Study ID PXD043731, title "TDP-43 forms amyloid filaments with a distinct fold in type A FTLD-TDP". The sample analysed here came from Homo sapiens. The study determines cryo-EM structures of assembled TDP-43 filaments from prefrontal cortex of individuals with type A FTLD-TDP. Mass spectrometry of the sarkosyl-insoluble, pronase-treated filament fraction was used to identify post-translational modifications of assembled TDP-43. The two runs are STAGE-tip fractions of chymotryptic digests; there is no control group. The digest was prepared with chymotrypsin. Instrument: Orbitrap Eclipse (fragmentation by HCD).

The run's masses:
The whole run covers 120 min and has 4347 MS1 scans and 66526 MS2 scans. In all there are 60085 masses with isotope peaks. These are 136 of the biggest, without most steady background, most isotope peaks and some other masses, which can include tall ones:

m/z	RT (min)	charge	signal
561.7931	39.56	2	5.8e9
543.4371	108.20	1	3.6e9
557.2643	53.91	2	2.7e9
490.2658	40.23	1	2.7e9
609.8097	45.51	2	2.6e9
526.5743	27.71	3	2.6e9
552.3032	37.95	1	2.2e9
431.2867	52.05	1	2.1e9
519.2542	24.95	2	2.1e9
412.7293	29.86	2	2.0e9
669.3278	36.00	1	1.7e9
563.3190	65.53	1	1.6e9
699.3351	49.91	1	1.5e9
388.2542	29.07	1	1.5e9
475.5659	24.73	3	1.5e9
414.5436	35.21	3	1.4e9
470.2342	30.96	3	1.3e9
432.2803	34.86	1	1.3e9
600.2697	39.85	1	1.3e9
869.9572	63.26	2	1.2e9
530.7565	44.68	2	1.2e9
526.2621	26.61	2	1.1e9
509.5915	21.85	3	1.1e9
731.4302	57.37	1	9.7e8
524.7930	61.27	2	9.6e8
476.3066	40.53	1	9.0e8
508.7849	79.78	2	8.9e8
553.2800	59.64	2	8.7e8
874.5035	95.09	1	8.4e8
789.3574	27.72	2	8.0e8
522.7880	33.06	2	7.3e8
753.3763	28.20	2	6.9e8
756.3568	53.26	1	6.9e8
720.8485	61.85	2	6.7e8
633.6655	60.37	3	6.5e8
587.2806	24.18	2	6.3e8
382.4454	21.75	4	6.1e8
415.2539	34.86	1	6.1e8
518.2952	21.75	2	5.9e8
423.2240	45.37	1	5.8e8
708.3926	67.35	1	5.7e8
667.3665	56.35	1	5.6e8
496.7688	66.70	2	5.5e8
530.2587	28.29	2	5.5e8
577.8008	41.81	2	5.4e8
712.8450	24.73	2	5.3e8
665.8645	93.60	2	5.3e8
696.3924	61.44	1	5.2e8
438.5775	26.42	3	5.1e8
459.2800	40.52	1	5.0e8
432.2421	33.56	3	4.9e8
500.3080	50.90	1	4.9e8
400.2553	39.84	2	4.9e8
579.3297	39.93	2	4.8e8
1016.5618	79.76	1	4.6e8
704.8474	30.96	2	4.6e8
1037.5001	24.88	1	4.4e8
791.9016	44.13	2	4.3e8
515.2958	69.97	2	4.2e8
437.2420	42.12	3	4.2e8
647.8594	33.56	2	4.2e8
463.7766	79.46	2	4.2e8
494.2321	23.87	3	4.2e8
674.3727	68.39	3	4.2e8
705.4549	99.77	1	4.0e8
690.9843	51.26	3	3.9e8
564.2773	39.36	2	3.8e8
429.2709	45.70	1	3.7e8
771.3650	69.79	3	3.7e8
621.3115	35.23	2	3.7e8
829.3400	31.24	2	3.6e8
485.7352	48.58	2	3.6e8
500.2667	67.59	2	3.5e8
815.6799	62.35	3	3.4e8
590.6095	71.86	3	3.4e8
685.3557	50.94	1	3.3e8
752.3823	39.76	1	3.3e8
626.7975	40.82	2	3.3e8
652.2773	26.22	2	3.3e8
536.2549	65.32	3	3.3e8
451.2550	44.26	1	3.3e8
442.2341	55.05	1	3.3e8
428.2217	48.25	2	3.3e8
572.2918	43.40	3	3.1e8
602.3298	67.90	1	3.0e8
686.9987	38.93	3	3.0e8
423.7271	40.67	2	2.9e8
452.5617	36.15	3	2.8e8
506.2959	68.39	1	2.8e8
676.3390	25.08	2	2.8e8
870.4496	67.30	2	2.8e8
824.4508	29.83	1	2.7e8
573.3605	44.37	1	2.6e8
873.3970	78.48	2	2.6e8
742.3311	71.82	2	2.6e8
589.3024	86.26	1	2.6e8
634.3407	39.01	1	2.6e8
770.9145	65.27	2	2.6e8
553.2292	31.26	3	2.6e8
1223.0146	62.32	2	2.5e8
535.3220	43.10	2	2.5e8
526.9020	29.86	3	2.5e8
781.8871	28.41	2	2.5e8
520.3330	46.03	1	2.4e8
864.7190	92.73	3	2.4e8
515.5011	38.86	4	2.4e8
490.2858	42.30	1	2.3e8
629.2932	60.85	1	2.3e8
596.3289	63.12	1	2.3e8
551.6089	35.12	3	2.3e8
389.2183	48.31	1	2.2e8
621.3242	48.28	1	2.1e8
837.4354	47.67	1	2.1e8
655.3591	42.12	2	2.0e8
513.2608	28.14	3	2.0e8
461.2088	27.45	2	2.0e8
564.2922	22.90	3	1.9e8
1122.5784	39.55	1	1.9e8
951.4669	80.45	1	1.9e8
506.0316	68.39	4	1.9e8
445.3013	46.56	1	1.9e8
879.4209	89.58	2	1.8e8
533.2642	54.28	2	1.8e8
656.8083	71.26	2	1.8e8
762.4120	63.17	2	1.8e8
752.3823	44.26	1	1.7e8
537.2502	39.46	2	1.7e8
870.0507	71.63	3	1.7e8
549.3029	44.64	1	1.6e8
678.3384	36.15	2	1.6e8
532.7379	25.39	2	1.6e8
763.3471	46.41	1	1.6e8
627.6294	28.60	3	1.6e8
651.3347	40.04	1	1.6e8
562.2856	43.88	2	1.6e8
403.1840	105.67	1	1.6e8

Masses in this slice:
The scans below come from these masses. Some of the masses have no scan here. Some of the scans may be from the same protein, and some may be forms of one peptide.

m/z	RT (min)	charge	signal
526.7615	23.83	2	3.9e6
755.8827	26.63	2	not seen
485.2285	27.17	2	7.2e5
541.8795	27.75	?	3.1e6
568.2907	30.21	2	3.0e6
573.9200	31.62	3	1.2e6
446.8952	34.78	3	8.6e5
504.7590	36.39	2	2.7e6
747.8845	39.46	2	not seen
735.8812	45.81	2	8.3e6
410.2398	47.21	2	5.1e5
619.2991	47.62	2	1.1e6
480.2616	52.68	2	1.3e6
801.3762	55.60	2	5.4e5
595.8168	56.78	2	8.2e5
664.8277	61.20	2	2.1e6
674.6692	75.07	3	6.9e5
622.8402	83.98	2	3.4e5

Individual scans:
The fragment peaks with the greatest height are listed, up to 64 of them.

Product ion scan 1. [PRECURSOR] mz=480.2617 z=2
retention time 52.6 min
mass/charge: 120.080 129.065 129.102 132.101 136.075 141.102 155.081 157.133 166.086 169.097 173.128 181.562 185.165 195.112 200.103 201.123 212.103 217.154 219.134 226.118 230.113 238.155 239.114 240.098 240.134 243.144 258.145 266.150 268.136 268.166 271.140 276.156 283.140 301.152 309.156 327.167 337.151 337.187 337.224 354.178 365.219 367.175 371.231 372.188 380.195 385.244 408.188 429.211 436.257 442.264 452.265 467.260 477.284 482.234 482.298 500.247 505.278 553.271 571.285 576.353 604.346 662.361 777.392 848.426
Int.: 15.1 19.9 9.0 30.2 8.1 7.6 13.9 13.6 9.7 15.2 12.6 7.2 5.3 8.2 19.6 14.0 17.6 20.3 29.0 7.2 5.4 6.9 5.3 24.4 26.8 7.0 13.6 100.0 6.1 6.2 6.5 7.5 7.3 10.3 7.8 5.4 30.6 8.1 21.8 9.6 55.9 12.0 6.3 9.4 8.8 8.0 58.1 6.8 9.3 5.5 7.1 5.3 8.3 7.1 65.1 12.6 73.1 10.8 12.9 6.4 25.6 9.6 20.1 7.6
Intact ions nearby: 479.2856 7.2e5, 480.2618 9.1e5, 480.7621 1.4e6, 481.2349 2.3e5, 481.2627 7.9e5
Match: AGAATGAALGSL
How sure: firm, 99%
Ion assignments:
* 132.101 = y1
* 219.134 = y2
* 276.156 = y3
* 129.065 = b2
* 200.103 = b3
* 271.140 = b4
* 372.188 = b5
* 429.211 = b6
* 500.247 = b7
* 571.285 = b8
* 201.123 = y2-H2O
* 258.145 = y3-H2O
* 371.231 = y4-H2O
* 442.264 = y5-H2O
* 354.178 = b5-H2O
* 482.234 = b7-H2O
* 553.271 = b8-H2O
* 243.144 = a4
* 212.103 = internal ATG-H2O
* 230.113 = internal ATG
* 301.152 = internal GAAT

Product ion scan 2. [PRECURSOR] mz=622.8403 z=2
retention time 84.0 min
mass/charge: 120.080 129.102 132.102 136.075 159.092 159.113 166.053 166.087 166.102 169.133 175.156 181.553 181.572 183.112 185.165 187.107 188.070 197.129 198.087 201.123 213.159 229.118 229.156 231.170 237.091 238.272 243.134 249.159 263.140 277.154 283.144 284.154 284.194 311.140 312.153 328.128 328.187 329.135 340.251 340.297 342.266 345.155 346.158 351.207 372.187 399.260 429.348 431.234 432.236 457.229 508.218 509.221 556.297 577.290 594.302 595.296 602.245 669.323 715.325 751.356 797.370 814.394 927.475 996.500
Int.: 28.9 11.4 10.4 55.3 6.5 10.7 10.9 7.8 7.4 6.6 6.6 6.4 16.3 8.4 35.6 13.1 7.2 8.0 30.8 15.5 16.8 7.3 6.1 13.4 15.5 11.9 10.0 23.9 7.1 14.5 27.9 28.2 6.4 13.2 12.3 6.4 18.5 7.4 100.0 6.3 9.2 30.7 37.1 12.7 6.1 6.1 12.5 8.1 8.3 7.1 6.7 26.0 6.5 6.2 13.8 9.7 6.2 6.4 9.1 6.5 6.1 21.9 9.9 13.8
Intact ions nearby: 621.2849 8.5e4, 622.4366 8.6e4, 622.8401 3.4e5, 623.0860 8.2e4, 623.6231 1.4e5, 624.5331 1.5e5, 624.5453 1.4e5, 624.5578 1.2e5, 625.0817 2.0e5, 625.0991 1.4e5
Match: VLDVESGNISVL
How sure: firm, 98%
Ion assignments:
* 132.102 = y1
* 231.170 = y2
* 213.159 = b2
* 328.187 = b3
* 556.297 = b5
* 814.394 = b8
* 927.475 = b9
* 797.370 = b8-NH3
* 996.500 = b10-H2O
* 185.165 = a2

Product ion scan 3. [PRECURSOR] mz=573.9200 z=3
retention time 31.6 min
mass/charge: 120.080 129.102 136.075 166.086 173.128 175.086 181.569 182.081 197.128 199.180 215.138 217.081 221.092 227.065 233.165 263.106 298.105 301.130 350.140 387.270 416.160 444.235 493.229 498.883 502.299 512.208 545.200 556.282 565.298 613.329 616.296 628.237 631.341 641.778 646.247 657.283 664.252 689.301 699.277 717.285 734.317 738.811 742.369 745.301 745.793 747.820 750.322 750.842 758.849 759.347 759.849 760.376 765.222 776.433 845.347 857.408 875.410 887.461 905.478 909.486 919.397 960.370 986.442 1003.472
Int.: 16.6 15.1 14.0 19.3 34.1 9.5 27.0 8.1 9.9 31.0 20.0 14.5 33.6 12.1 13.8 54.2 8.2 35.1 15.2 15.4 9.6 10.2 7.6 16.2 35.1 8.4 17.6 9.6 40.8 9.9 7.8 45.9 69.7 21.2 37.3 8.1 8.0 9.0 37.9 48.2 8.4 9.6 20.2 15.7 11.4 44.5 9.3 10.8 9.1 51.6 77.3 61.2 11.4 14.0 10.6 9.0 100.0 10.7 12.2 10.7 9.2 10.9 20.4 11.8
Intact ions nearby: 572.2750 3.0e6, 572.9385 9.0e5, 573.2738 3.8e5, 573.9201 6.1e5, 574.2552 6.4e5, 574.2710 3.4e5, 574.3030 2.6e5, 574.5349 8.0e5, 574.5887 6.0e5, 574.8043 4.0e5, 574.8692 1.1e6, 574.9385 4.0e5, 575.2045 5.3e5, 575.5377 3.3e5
Match: YHDETAQDEEDRVL
How sure: firm, 99%
Ion assignments:
* 387.270 = y3
* 502.299 = y4
* 631.341 = y5
* 760.376 = y6
* 875.410 = y7
* 1003.472 = y8
* 301.130 = b2
* 416.160 = b3
* 545.200 = b4
* 646.247 = b5
* 717.285 = b6
* 845.347 = b7
* 960.370 = b8
* 745.301 = b12++
* 613.329 = y5-H2O
* 742.369 = y6-H2O
* 857.408 = y7-H2O
* 986.442 = y8-NH3
* 493.229 = y8-H2O++
* 628.237 = b5-H2O
* 699.277 = b6-H2O
* 350.140 = b6-H2O++
* 136.075 = imm(Y)

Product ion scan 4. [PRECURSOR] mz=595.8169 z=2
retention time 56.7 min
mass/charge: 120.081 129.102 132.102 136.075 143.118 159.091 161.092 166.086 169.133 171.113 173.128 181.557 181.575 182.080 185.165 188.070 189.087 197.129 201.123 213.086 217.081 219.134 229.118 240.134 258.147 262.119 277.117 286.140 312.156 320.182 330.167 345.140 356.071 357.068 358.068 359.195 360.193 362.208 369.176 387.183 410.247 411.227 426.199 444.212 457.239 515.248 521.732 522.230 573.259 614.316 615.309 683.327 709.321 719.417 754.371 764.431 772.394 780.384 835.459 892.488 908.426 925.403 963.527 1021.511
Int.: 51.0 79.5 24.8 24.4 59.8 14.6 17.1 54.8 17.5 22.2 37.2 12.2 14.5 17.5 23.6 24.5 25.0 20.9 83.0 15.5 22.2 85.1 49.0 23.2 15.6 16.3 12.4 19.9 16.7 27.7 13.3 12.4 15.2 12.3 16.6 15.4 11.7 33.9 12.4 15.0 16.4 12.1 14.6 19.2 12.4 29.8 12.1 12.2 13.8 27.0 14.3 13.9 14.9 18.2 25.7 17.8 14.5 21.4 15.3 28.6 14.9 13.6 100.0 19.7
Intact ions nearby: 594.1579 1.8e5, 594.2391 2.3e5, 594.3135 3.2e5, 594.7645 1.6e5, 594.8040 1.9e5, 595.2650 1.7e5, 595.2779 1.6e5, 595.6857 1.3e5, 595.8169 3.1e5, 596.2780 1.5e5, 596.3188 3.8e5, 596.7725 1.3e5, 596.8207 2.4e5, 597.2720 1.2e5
Match: AVDTQVGTVTSL
How sure: firm, 99%
Ion assignments:
* 132.102 = y1
* 219.134 = y2
* 320.182 = y3
* 171.113 = b2
* 286.140 = b3
* 387.183 = b4
* 515.248 = b5
* 614.316 = b6
* 201.123 = y2-H2O
* 369.176 = b4-H2O
* 754.371 = b8-H2O
* 143.118 = a2
* 258.147 = a3
* 359.195 = a4
* 345.140 = internal DTQ
* 444.212 = internal VDTQ

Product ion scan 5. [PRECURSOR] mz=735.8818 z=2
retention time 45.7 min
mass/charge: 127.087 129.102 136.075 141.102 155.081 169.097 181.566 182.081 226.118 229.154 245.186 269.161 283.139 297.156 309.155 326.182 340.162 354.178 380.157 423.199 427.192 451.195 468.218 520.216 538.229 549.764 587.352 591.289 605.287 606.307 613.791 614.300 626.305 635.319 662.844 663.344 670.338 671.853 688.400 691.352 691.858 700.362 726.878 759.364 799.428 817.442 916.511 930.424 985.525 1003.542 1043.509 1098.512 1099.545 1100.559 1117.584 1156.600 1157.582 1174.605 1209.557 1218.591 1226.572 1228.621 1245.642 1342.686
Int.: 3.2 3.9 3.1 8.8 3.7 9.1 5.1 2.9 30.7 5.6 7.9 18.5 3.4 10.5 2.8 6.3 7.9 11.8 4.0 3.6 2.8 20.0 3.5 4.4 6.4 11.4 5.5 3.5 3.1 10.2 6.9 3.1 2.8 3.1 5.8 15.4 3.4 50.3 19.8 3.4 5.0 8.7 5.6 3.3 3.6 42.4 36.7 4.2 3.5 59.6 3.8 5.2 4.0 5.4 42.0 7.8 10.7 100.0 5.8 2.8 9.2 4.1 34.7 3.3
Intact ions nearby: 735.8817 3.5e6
Match: AGPAGNSVETRGELL
How sure: firm, 99%
Ion assignments:
* 245.186 = y2
* 587.352 = y5
* 688.400 = y6
* 817.442 = y7
* 916.511 = y8
* 1003.542 = y9
* 1117.584 = y10
* 1174.605 = y11
* 1245.642 = y12
* 1342.686 = y13
* 671.853 = y13++
* 700.362 = y14++
* 226.118 = b3
* 297.156 = b4
* 354.178 = b5
* 468.218 = b6
* 1226.572 = b13
* 613.791 = b13++
* 670.338 = b14++
* 799.428 = y7-H2O
* 985.525 = y9-H2O
* 1100.559 = y10-NH3
* 1156.600 = y11-H2O
* 1157.582 = y11-NH3
* 1228.621 = y12-NH3
* 662.844 = y13-H2O++
* 663.344 = y13-NH3++
* 691.352 = y14-H2O++
* 451.195 = b6-NH3
* 538.229 = b7-NH3
* 1209.557 = b13-NH3
* 269.161 = a4
* 326.182 = a5
* 726.878 = p-H2O++
* 127.087 = internal GP-CO
* 141.102 = internal PA-CO
* 155.081 = internal GP
* 169.097 = internal PA
* 283.139 = internal GPAG
* 340.162 = internal PAGN
* 427.192 = internal PAGNS
* 691.858 = y14-H2O++ 13C

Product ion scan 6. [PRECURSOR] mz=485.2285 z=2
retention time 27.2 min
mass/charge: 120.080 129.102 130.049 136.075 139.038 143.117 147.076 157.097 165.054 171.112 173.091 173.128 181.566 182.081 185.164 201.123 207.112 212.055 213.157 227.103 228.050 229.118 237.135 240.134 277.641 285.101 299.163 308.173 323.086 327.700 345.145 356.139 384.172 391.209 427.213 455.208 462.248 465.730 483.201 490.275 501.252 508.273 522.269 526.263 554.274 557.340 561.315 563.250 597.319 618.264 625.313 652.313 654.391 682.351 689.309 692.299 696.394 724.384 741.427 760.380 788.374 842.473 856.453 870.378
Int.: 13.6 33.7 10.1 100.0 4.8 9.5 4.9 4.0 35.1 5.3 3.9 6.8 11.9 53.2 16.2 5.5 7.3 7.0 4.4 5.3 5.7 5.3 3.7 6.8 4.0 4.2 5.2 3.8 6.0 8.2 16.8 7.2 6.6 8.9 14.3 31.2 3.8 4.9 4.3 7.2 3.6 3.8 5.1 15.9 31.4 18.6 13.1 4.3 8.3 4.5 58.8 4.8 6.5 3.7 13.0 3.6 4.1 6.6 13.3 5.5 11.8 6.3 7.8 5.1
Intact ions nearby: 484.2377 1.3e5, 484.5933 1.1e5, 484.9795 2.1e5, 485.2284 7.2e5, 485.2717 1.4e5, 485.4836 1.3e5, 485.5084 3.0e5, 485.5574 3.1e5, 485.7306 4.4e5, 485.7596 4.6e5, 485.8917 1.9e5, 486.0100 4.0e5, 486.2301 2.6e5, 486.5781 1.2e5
Match: VAM[+15.9949]HVAYY
How sure: firm, 99%
Ion assignments:
* 182.081 = y1
* 345.145 = y2
* 652.313 = y5
* 870.378 = y7
* 171.112 = b2
* 455.208 = b4
* 554.274 = b5
* 277.641 = b5++
* 625.313 = b6
* 788.374 = b7
* 391.209 = b4-CH4SO
* 490.275 = b5-CH4SO
* 561.315 = b6-CH4SO
* 143.117 = a2
* 427.213 = a4
* 597.319 = a6
* 760.380 = a7
* 237.135 = internal HV
* 285.101 = internal M[+15.9949]H
* 308.173 = internal HVA
* 356.139 = internal AM[+15.9949]H
* 384.172 = internal M[+15.9949]HV
* 136.075 = imm(Y)

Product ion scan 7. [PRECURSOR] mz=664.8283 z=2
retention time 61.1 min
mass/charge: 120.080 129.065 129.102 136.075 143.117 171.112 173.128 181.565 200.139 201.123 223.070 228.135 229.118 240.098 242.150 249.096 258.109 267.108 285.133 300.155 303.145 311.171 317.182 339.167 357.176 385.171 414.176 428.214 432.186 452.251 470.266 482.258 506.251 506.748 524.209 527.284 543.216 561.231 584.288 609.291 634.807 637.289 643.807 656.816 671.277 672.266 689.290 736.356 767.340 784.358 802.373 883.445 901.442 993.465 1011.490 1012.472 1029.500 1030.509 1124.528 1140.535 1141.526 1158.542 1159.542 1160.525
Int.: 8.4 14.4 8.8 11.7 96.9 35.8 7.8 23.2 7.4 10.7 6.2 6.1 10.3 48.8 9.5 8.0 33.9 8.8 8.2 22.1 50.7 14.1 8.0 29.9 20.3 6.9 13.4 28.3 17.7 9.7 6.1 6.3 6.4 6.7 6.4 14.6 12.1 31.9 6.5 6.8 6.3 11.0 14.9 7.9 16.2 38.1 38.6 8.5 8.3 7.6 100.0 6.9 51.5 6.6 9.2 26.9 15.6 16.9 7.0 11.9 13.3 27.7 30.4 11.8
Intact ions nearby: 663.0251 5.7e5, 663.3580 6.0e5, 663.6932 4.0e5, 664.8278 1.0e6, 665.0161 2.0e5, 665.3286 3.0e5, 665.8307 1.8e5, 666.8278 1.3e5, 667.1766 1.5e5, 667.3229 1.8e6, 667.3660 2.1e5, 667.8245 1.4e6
Match: AVEQVLQEEHF
How sure: firm, 99%
Ion assignments:
* 303.145 = y2
* 432.186 = y3
* 561.231 = y4
* 689.290 = y5
* 802.373 = y6
* 901.442 = y7
* 1029.500 = y8
* 1158.542 = y9
* 171.112 = b2
* 300.155 = b3
* 428.214 = b4
* 527.284 = b5
* 285.133 = y2-H2O
* 414.176 = y3-H2O
* 543.216 = y4-H2O
* 671.277 = y5-H2O
* 672.266 = y5-NH3
* 784.358 = y6-H2O
* 1011.490 = y8-H2O
* 1012.472 = y8-NH3
* 506.251 = y8-H2O++
* 1140.535 = y9-H2O
* 1141.526 = y9-NH3
* 143.117 = a2
* 200.139 = internal QV-CO
* 201.123 = internal VE-CO
* 228.135 = internal QV
* 229.118 = internal VE
* 240.098 = internal EQ-H2O
* 242.150 = internal LQ
* 249.096 = internal EH-H2O
* 258.109 = internal EQ
* 267.108 = internal EH
* 339.167 = internal VEQ-H2O
* 357.176 = internal VEQ
* 524.209 = internal QEEH
* 120.080 = imm(F)
* 506.748 = y8-H2O++ 13C
* 1030.509 = y8 13C
* 1159.542 = y9 13C

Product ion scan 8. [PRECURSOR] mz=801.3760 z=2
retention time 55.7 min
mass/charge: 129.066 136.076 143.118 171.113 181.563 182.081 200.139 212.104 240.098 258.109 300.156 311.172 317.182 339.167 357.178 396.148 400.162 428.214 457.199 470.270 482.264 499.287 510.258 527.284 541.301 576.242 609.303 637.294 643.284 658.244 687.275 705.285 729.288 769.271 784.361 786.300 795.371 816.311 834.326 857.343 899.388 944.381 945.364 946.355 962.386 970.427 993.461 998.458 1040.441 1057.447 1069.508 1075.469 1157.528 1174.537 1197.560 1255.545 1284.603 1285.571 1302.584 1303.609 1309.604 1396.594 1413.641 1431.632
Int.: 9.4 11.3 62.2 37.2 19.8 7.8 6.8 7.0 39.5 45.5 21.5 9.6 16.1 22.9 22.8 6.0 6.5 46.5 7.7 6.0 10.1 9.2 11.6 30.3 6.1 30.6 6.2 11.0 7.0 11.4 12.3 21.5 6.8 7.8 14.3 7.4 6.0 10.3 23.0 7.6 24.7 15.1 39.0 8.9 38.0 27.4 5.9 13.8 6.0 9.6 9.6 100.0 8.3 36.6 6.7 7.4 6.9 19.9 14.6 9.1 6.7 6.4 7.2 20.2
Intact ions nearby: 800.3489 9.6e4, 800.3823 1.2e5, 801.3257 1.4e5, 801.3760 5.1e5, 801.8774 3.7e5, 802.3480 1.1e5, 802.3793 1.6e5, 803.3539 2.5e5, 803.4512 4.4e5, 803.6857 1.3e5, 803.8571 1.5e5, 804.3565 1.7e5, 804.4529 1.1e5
Against scan 7, the neutral mass is about 273.10 Da heavier. Shared peaks include scan 7's b2, b3, b4 and b5. Shifted by that mass: that scan's y2 to 576.242 (y5 here), y3 to 705.285 (y6 here), y4 to 834.326 (y7 here), y5 to 962.386 (y8 here), y6 to 1075.469 (y9 here).
Match: AVEQVLQEEHFDAS
How sure: firm, 99%
Ion assignments:
* 576.242 = y5
* 705.285 = y6
* 834.326 = y7
* 962.386 = y8
* 1075.469 = y9
* 1174.537 = y10
* 1431.632 = y12
* 171.113 = b2
* 300.156 = b3
* 428.214 = b4
* 527.284 = b5
* 687.275 = y6-H2O
* 816.311 = y7-H2O
* 944.381 = y8-H2O
* 945.364 = y8-NH3
* 1285.571 = y11-NH3
* 643.284 = y11-NH3++
* 510.258 = b5-NH3
* 143.118 = a2
* 499.287 = a5
* 240.098 = internal EQ-H2O
* 258.109 = internal EQ
* 339.167 = internal VEQ-H2O
* 357.178 = internal VEQ
* 400.162 = internal HFD

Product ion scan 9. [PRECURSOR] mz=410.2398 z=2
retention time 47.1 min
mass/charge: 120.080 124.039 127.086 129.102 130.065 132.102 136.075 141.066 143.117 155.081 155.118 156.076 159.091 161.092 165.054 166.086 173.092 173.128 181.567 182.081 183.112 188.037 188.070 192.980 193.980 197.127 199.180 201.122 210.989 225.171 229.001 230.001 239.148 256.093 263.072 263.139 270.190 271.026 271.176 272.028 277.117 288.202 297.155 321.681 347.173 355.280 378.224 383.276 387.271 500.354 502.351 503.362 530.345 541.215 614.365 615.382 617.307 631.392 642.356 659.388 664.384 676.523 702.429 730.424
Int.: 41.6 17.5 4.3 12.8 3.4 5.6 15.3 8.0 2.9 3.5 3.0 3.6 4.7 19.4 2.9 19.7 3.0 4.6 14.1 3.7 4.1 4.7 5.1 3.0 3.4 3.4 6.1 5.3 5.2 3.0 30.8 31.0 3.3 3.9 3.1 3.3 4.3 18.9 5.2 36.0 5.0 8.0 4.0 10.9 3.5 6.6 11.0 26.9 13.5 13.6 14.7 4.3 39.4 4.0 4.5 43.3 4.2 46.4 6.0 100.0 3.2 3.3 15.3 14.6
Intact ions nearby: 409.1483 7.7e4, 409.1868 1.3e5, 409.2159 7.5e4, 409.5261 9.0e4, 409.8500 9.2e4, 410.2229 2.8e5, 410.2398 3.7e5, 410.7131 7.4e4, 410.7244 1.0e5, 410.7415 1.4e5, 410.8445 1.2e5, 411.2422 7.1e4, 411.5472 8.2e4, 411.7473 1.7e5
Match: RIIFEAA
How sure: good, 85%
Not ruled out: FRILEAA, speculative, 10%
Ion assignments for the first candidate:
* 161.092 = y2
* 270.190 = b2
* 383.276 = b3
* 530.345 = b4
* 659.388 = b5
* 730.424 = b6
* 642.356 = b5-NH3
* 321.681 = b5-NH3++
* 355.280 = a3
* 502.351 = a4
* 631.392 = a5
* 702.429 = a6
* 120.080 = imm(F)

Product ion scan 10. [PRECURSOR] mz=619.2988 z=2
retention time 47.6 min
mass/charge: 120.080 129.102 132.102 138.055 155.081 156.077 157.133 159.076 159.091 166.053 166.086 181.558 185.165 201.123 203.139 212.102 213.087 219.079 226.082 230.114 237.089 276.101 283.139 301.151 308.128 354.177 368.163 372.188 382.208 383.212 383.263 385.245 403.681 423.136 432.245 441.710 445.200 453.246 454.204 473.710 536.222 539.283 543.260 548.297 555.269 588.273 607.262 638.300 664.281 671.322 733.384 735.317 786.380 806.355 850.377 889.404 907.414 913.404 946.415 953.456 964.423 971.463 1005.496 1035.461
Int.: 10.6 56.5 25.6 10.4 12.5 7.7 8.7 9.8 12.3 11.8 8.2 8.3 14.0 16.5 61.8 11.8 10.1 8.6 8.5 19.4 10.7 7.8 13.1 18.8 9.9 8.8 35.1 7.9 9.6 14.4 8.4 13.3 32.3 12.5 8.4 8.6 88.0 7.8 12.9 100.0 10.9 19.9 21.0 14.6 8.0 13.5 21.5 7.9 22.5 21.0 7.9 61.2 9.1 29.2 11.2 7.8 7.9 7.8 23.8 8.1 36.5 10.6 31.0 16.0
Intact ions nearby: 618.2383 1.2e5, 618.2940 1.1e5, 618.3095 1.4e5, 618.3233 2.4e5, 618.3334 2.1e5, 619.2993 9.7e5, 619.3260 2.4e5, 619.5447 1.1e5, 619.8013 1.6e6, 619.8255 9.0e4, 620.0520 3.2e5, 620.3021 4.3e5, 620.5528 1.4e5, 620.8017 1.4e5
Match: AM[+15.9949]GM[+15.9949]LAGAATGAAL
How sure: firm, 99%
Ion assignments:
* 132.102 = y1
* 203.139 = y2
* 432.245 = y5
* 219.079 = b2
* 276.101 = b3
* 423.136 = b4
* 536.222 = b5
* 607.262 = b6
* 664.281 = b7
* 735.317 = b8
* 806.355 = b9
* 964.423 = b11
* 1035.461 = b12
* 155.081 = b2-CH4SO
* 212.102 = b3-CH4SO
* 543.260 = b6-CH4SO
* 671.322 = b8-CH4SO
* 946.415 = b11-H2O
* 971.463 = b12-CH4SO
* 230.114 = internal ATG
* 301.151 = internal GAAT

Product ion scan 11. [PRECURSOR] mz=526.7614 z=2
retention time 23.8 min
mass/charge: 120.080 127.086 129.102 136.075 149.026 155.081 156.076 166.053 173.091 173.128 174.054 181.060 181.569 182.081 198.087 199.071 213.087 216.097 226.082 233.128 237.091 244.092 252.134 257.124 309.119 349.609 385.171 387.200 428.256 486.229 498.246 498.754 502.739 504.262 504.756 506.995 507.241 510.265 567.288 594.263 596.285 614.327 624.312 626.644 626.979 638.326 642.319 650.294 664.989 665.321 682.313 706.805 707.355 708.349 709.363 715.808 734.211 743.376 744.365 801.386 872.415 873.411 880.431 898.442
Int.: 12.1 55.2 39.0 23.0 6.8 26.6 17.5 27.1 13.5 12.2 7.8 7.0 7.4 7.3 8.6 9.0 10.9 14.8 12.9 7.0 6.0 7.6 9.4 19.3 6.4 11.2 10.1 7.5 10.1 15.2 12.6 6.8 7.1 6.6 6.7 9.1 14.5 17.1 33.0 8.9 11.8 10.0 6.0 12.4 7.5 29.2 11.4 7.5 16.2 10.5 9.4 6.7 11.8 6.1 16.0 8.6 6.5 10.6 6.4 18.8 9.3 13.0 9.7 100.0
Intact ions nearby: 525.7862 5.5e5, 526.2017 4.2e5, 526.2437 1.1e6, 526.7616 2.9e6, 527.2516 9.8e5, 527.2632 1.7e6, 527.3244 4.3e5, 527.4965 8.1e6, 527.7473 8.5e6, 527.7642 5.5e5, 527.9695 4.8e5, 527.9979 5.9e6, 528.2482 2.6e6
Match: GPPYAGPGVTH
How sure: firm, 99%
Ion assignments:
* 156.076 = y1
* 257.124 = y2
* 510.265 = y5
* 567.288 = y6
* 638.326 = y7
* 801.386 = y8
* 898.442 = y9
* 498.246 = y10++
* 155.081 = b2
* 252.134 = b3
* 486.229 = b5
* 880.431 = y9-H2O
* 127.086 = a2
* 136.075 = imm(Y)

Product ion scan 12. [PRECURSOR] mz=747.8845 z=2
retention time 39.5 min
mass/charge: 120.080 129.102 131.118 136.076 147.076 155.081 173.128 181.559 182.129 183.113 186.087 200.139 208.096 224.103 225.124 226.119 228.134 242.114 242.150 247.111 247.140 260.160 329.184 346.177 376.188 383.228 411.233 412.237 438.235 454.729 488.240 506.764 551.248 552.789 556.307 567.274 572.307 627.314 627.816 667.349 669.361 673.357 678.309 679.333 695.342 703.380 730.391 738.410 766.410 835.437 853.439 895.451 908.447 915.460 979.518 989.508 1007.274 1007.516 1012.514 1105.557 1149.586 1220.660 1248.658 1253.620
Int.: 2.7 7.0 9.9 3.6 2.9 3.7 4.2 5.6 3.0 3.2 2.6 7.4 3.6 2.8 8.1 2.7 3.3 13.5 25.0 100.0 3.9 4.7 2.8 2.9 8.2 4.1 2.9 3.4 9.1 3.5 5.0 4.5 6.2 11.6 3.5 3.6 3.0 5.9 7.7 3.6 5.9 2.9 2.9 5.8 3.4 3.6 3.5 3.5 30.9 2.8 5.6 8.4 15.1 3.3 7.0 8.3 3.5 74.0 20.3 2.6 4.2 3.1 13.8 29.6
Match: LQPGSPPDKTQVPM
How sure: firm, 99%
Ion assignments:
* 247.111 = y2
* 346.177 = y3
* 703.380 = y6
* 915.460 = y8
* 1012.514 = y9
* 506.764 = y9++
* 1253.620 = y12
* 627.314 = y12++
* 242.150 = b2
* 1149.586 = b11
* 1248.658 = b12
* 673.357 = b13++
* 225.124 = b2-NH3
* 1220.660 = a12
* 224.103 = internal PGS-H2O
* 242.114 = internal PGS
* 329.184 = internal TQV
* 438.235 = internal PPDK
* 551.248 = internal PGSPPD
* 669.361 = internal PDKTQV
* 627.816 = y12++ 13C

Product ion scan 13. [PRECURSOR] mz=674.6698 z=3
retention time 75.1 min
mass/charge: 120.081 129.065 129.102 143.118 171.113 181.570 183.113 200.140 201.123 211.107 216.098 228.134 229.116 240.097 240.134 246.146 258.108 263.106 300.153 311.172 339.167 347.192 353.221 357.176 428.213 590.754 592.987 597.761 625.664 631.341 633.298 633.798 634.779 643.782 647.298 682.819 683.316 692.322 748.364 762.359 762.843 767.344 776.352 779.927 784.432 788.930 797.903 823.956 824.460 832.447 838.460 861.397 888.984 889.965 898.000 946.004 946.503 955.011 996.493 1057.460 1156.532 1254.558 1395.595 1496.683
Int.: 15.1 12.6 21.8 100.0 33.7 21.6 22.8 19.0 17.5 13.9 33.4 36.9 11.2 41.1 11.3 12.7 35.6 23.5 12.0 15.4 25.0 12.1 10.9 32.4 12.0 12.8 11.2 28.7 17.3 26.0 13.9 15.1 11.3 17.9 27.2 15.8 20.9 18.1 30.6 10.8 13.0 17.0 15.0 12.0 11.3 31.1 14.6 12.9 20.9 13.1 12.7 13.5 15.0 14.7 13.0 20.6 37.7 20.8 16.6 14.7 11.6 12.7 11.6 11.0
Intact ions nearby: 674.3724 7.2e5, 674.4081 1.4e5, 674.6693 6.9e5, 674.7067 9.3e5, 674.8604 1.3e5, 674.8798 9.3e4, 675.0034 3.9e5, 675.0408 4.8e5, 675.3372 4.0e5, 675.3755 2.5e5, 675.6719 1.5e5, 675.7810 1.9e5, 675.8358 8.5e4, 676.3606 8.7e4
Compared with scan 8, the neutral mass is about 420.25 Da heavier. Recurring here: that scan's b2, b3 and b4. Shifted by that mass: scan 8's y5 to 996.493 (y9 here), y7 to 1254.558 (y11 here).
Match: AVEQVLQEEHFDASHVAL
How sure: good, 90%
Ion assignments:
* 996.493 = y9
* 1254.558 = y11
* 748.364 = y13++
* 797.903 = y14++
* 171.113 = b2
* 300.153 = b3
* 428.213 = b4
* 1496.683 = b13
* 682.819 = y12-H2O++
* 683.316 = y12-NH3++
* 647.298 = b11-NH3++
* 143.118 = a2
* 339.167 = internal VEQ-H2O
* 357.176 = internal VEQ
* 120.081 = imm(F)

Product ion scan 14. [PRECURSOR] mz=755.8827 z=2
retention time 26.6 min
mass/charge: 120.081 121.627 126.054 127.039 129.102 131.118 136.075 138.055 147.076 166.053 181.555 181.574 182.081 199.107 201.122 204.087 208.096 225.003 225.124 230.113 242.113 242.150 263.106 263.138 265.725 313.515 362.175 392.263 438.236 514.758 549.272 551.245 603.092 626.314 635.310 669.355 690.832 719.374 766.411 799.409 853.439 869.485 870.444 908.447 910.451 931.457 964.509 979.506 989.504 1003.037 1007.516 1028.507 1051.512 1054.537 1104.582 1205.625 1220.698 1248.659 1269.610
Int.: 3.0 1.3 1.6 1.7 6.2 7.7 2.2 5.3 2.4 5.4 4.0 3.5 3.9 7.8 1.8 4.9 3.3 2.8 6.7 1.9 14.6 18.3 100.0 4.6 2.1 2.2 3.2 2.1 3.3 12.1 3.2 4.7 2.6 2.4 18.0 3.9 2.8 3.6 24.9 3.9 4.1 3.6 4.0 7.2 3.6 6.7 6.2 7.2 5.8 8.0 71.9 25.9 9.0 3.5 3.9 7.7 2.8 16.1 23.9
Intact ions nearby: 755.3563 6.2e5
Compared with scan 12, this peptide measures about 16.00 Da heavier. The peaks in common include scan 12's b2 and b12. Shifted by that mass: that scan's y2 to 263.106, y3 to 362.175, y6 to 719.374, y8 to 931.457, y9 to 1028.507.
Match: LQPGSPPDKTQVPM[+15.9949]
How sure: good, 90%
Not ruled out: LQPGSPPDKTQVP[+15.9949]M, speculative, 5%
Ion assignments for the first candidate:
* 166.053 = y1
* 263.106 = y2
* 362.175 = y3
* 719.374 = y6
* 931.457 = y8
* 1028.507 = y9
* 514.758 = y9++
* 1269.610 = y12
* 635.310 = y12++
* 242.150 = b2
* 1248.659 = b12
* 199.107 = y2-CH4SO
* 964.509 = y9-CH4SO
* 549.272 = y10-H2O++
* 690.832 = y13-NH3++
* 225.124 = b2-NH3
* 230.113 = internal TQ
* 242.113 = internal PGS
* 438.236 = internal PPDK
* 551.245 = internal PGSPPD
* 669.355 = internal PDKTQV

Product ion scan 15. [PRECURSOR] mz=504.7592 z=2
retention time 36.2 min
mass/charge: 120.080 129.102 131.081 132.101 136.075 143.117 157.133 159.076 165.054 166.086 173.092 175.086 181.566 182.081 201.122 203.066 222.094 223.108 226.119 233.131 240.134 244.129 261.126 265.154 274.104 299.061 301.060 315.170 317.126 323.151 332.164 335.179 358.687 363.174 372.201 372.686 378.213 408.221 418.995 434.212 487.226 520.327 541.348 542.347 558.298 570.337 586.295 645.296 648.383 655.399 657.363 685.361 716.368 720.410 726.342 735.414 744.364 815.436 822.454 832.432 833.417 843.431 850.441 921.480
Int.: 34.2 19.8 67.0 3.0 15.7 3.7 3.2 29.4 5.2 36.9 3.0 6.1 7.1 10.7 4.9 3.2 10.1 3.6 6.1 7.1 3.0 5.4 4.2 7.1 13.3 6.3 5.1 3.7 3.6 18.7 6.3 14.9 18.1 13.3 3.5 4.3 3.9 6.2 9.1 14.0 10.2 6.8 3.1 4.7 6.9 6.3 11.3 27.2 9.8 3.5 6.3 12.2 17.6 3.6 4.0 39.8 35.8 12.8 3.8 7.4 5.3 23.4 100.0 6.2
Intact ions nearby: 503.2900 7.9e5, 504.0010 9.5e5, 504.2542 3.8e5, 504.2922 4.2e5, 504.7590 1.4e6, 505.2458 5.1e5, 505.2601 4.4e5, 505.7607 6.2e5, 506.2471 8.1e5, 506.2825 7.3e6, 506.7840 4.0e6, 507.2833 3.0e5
Match: SADSQRVVF
How sure: firm, 99%
Ion assignments:
* 166.086 = y1
* 265.154 = y2
* 520.327 = y4
* 648.383 = y5
* 735.414 = y6
* 850.441 = y7
* 921.480 = y8
* 159.076 = b2
* 274.104 = b3
* 645.296 = b6
* 323.151 = b6++
* 744.364 = b7
* 372.686 = b7++
* 843.431 = b8
* 832.432 = y7-H2O
* 833.417 = y7-NH3
* 131.081 = a2
* 716.368 = a7
* 815.436 = a8
* 203.066 = internal DS
* 372.201 = internal SQR
* 487.226 = internal DSQR
* 120.080 = imm(F)

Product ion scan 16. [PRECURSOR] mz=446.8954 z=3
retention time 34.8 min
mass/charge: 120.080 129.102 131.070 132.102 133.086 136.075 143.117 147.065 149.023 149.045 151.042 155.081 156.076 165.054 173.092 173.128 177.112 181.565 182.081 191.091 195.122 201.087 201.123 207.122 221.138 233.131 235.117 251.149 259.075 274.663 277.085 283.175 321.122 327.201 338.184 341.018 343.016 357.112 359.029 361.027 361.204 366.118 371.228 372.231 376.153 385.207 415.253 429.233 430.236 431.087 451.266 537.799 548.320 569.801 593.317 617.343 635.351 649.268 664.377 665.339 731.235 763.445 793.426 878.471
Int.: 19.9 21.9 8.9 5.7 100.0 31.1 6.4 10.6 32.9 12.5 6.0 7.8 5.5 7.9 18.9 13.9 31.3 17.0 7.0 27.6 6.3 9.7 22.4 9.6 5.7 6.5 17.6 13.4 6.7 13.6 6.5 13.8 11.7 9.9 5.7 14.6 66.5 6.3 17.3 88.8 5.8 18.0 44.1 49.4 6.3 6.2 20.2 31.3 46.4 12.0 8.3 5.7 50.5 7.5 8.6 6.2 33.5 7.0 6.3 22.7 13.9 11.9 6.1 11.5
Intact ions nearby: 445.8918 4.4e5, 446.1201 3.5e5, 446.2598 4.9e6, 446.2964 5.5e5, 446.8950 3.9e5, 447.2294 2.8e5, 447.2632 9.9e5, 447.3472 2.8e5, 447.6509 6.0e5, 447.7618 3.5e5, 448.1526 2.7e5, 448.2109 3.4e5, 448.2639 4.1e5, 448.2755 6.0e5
Match: AEM[+15.9949]LDKSPIRY
How sure: firm, 99%
Ion assignments:
* 182.081 = y1
* 338.184 = y2
* 451.266 = y3
* 548.320 = y4
* 274.663 = y4++
* 635.351 = y5
* 763.445 = y6
* 878.471 = y7
* 569.801 = y9++
* 201.087 = b2
* 617.343 = y5-H2O
* 537.799 = y9-CH4SO++
* 173.092 = a2
* 136.075 = imm(Y)

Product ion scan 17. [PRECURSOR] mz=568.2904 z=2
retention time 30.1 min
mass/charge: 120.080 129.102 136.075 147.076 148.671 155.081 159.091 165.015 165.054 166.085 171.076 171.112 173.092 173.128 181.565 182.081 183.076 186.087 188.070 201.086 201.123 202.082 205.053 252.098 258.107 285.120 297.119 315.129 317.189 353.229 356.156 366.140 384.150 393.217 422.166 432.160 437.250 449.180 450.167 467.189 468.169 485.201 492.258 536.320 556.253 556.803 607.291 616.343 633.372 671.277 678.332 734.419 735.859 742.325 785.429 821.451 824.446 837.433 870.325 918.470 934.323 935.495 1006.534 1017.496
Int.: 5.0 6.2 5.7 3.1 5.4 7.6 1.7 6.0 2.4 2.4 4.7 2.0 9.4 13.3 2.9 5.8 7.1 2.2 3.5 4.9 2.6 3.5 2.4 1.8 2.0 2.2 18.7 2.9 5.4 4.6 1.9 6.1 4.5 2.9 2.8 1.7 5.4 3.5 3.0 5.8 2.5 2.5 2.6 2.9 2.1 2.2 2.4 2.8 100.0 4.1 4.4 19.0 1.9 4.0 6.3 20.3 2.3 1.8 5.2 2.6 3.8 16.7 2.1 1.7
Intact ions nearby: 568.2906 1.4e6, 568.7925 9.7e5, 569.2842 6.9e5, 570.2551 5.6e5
Match: EANSTPVRVY
How sure: firm, 99%
Ion assignments:
* 182.081 = y1
* 437.250 = y3
* 536.320 = y4
* 633.372 = y5
* 317.189 = y5++
* 734.419 = y6
* 821.451 = y7
* 935.495 = y8
* 1006.534 = y9
* 201.086 = b2
* 315.129 = b3
* 616.343 = y5-NH3
* 918.470 = y8-NH3
* 183.076 = b2-H2O
* 297.119 = b3-H2O
* 384.150 = b4-H2O
* 485.201 = b5-H2O
* 173.092 = a2
* 186.087 = internal AN
* 202.082 = internal NS
* 353.229 = internal PVR
* 136.075 = imm(Y)

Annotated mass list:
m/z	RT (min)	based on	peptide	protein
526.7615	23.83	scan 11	GPPYAGPGVTH	PLEKHB1
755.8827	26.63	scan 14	LQPGSPPDKTQVPM[+15.9949] (site uncertain)	APEH
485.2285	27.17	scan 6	VAM[+15.9949]HVAYY	GJB6
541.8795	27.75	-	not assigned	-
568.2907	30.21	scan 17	EANSTPVRVY	a variant or close relative of PLEKHB1
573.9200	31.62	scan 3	YHDETAQDEEDRVL	PLEKHB1
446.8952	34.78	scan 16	AEM[+15.9949]LDKSPIRY	APEH
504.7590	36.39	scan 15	SADSQRVVF	APEH
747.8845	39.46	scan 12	LQPGSPPDKTQVPM	APEH
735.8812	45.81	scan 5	AGPAGNSVETRGELL	APEH
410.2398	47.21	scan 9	RIIFEAA	GJB6
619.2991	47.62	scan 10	AM[+15.9949]GM[+15.9949]LAGAATGAAL	PLEKHB1
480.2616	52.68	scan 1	AGAATGAALGSL	PLEKHB1
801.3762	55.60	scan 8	AVEQVLQEEHFDAS	APEH
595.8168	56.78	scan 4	AVDTQVGTVTSL	APEH
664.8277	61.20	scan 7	AVEQVLQEEHF	APEH
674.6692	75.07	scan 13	AVEQVLQEEHFDASHVAL	APEH
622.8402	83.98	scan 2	VLDVESGNISVL	APEH

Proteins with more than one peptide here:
- Scans 1, 3, 10, 11 and 17: 5 peptides of Pleckstrin homology domain-containing family B member 1 (PLEKHB1, Q9UF11) or of its close relatives.
- Scans 2, 4, 5, 7, 8, 12, 13, 14, 15 and 16: 9 peptides of Acylamino-acid-releasing enzyme (APEH, P13798). These scans cover residues 79-93, 226-237, 370-378, 390-401, 489-502, 566-583 and 649-659 of its 732 residues.
- Scans 6 and 9: 2 peptides of Gap junction beta-6 protein (GJB6, O95452). These scans cover residues 91-98 and 143-149 of its 261 residues.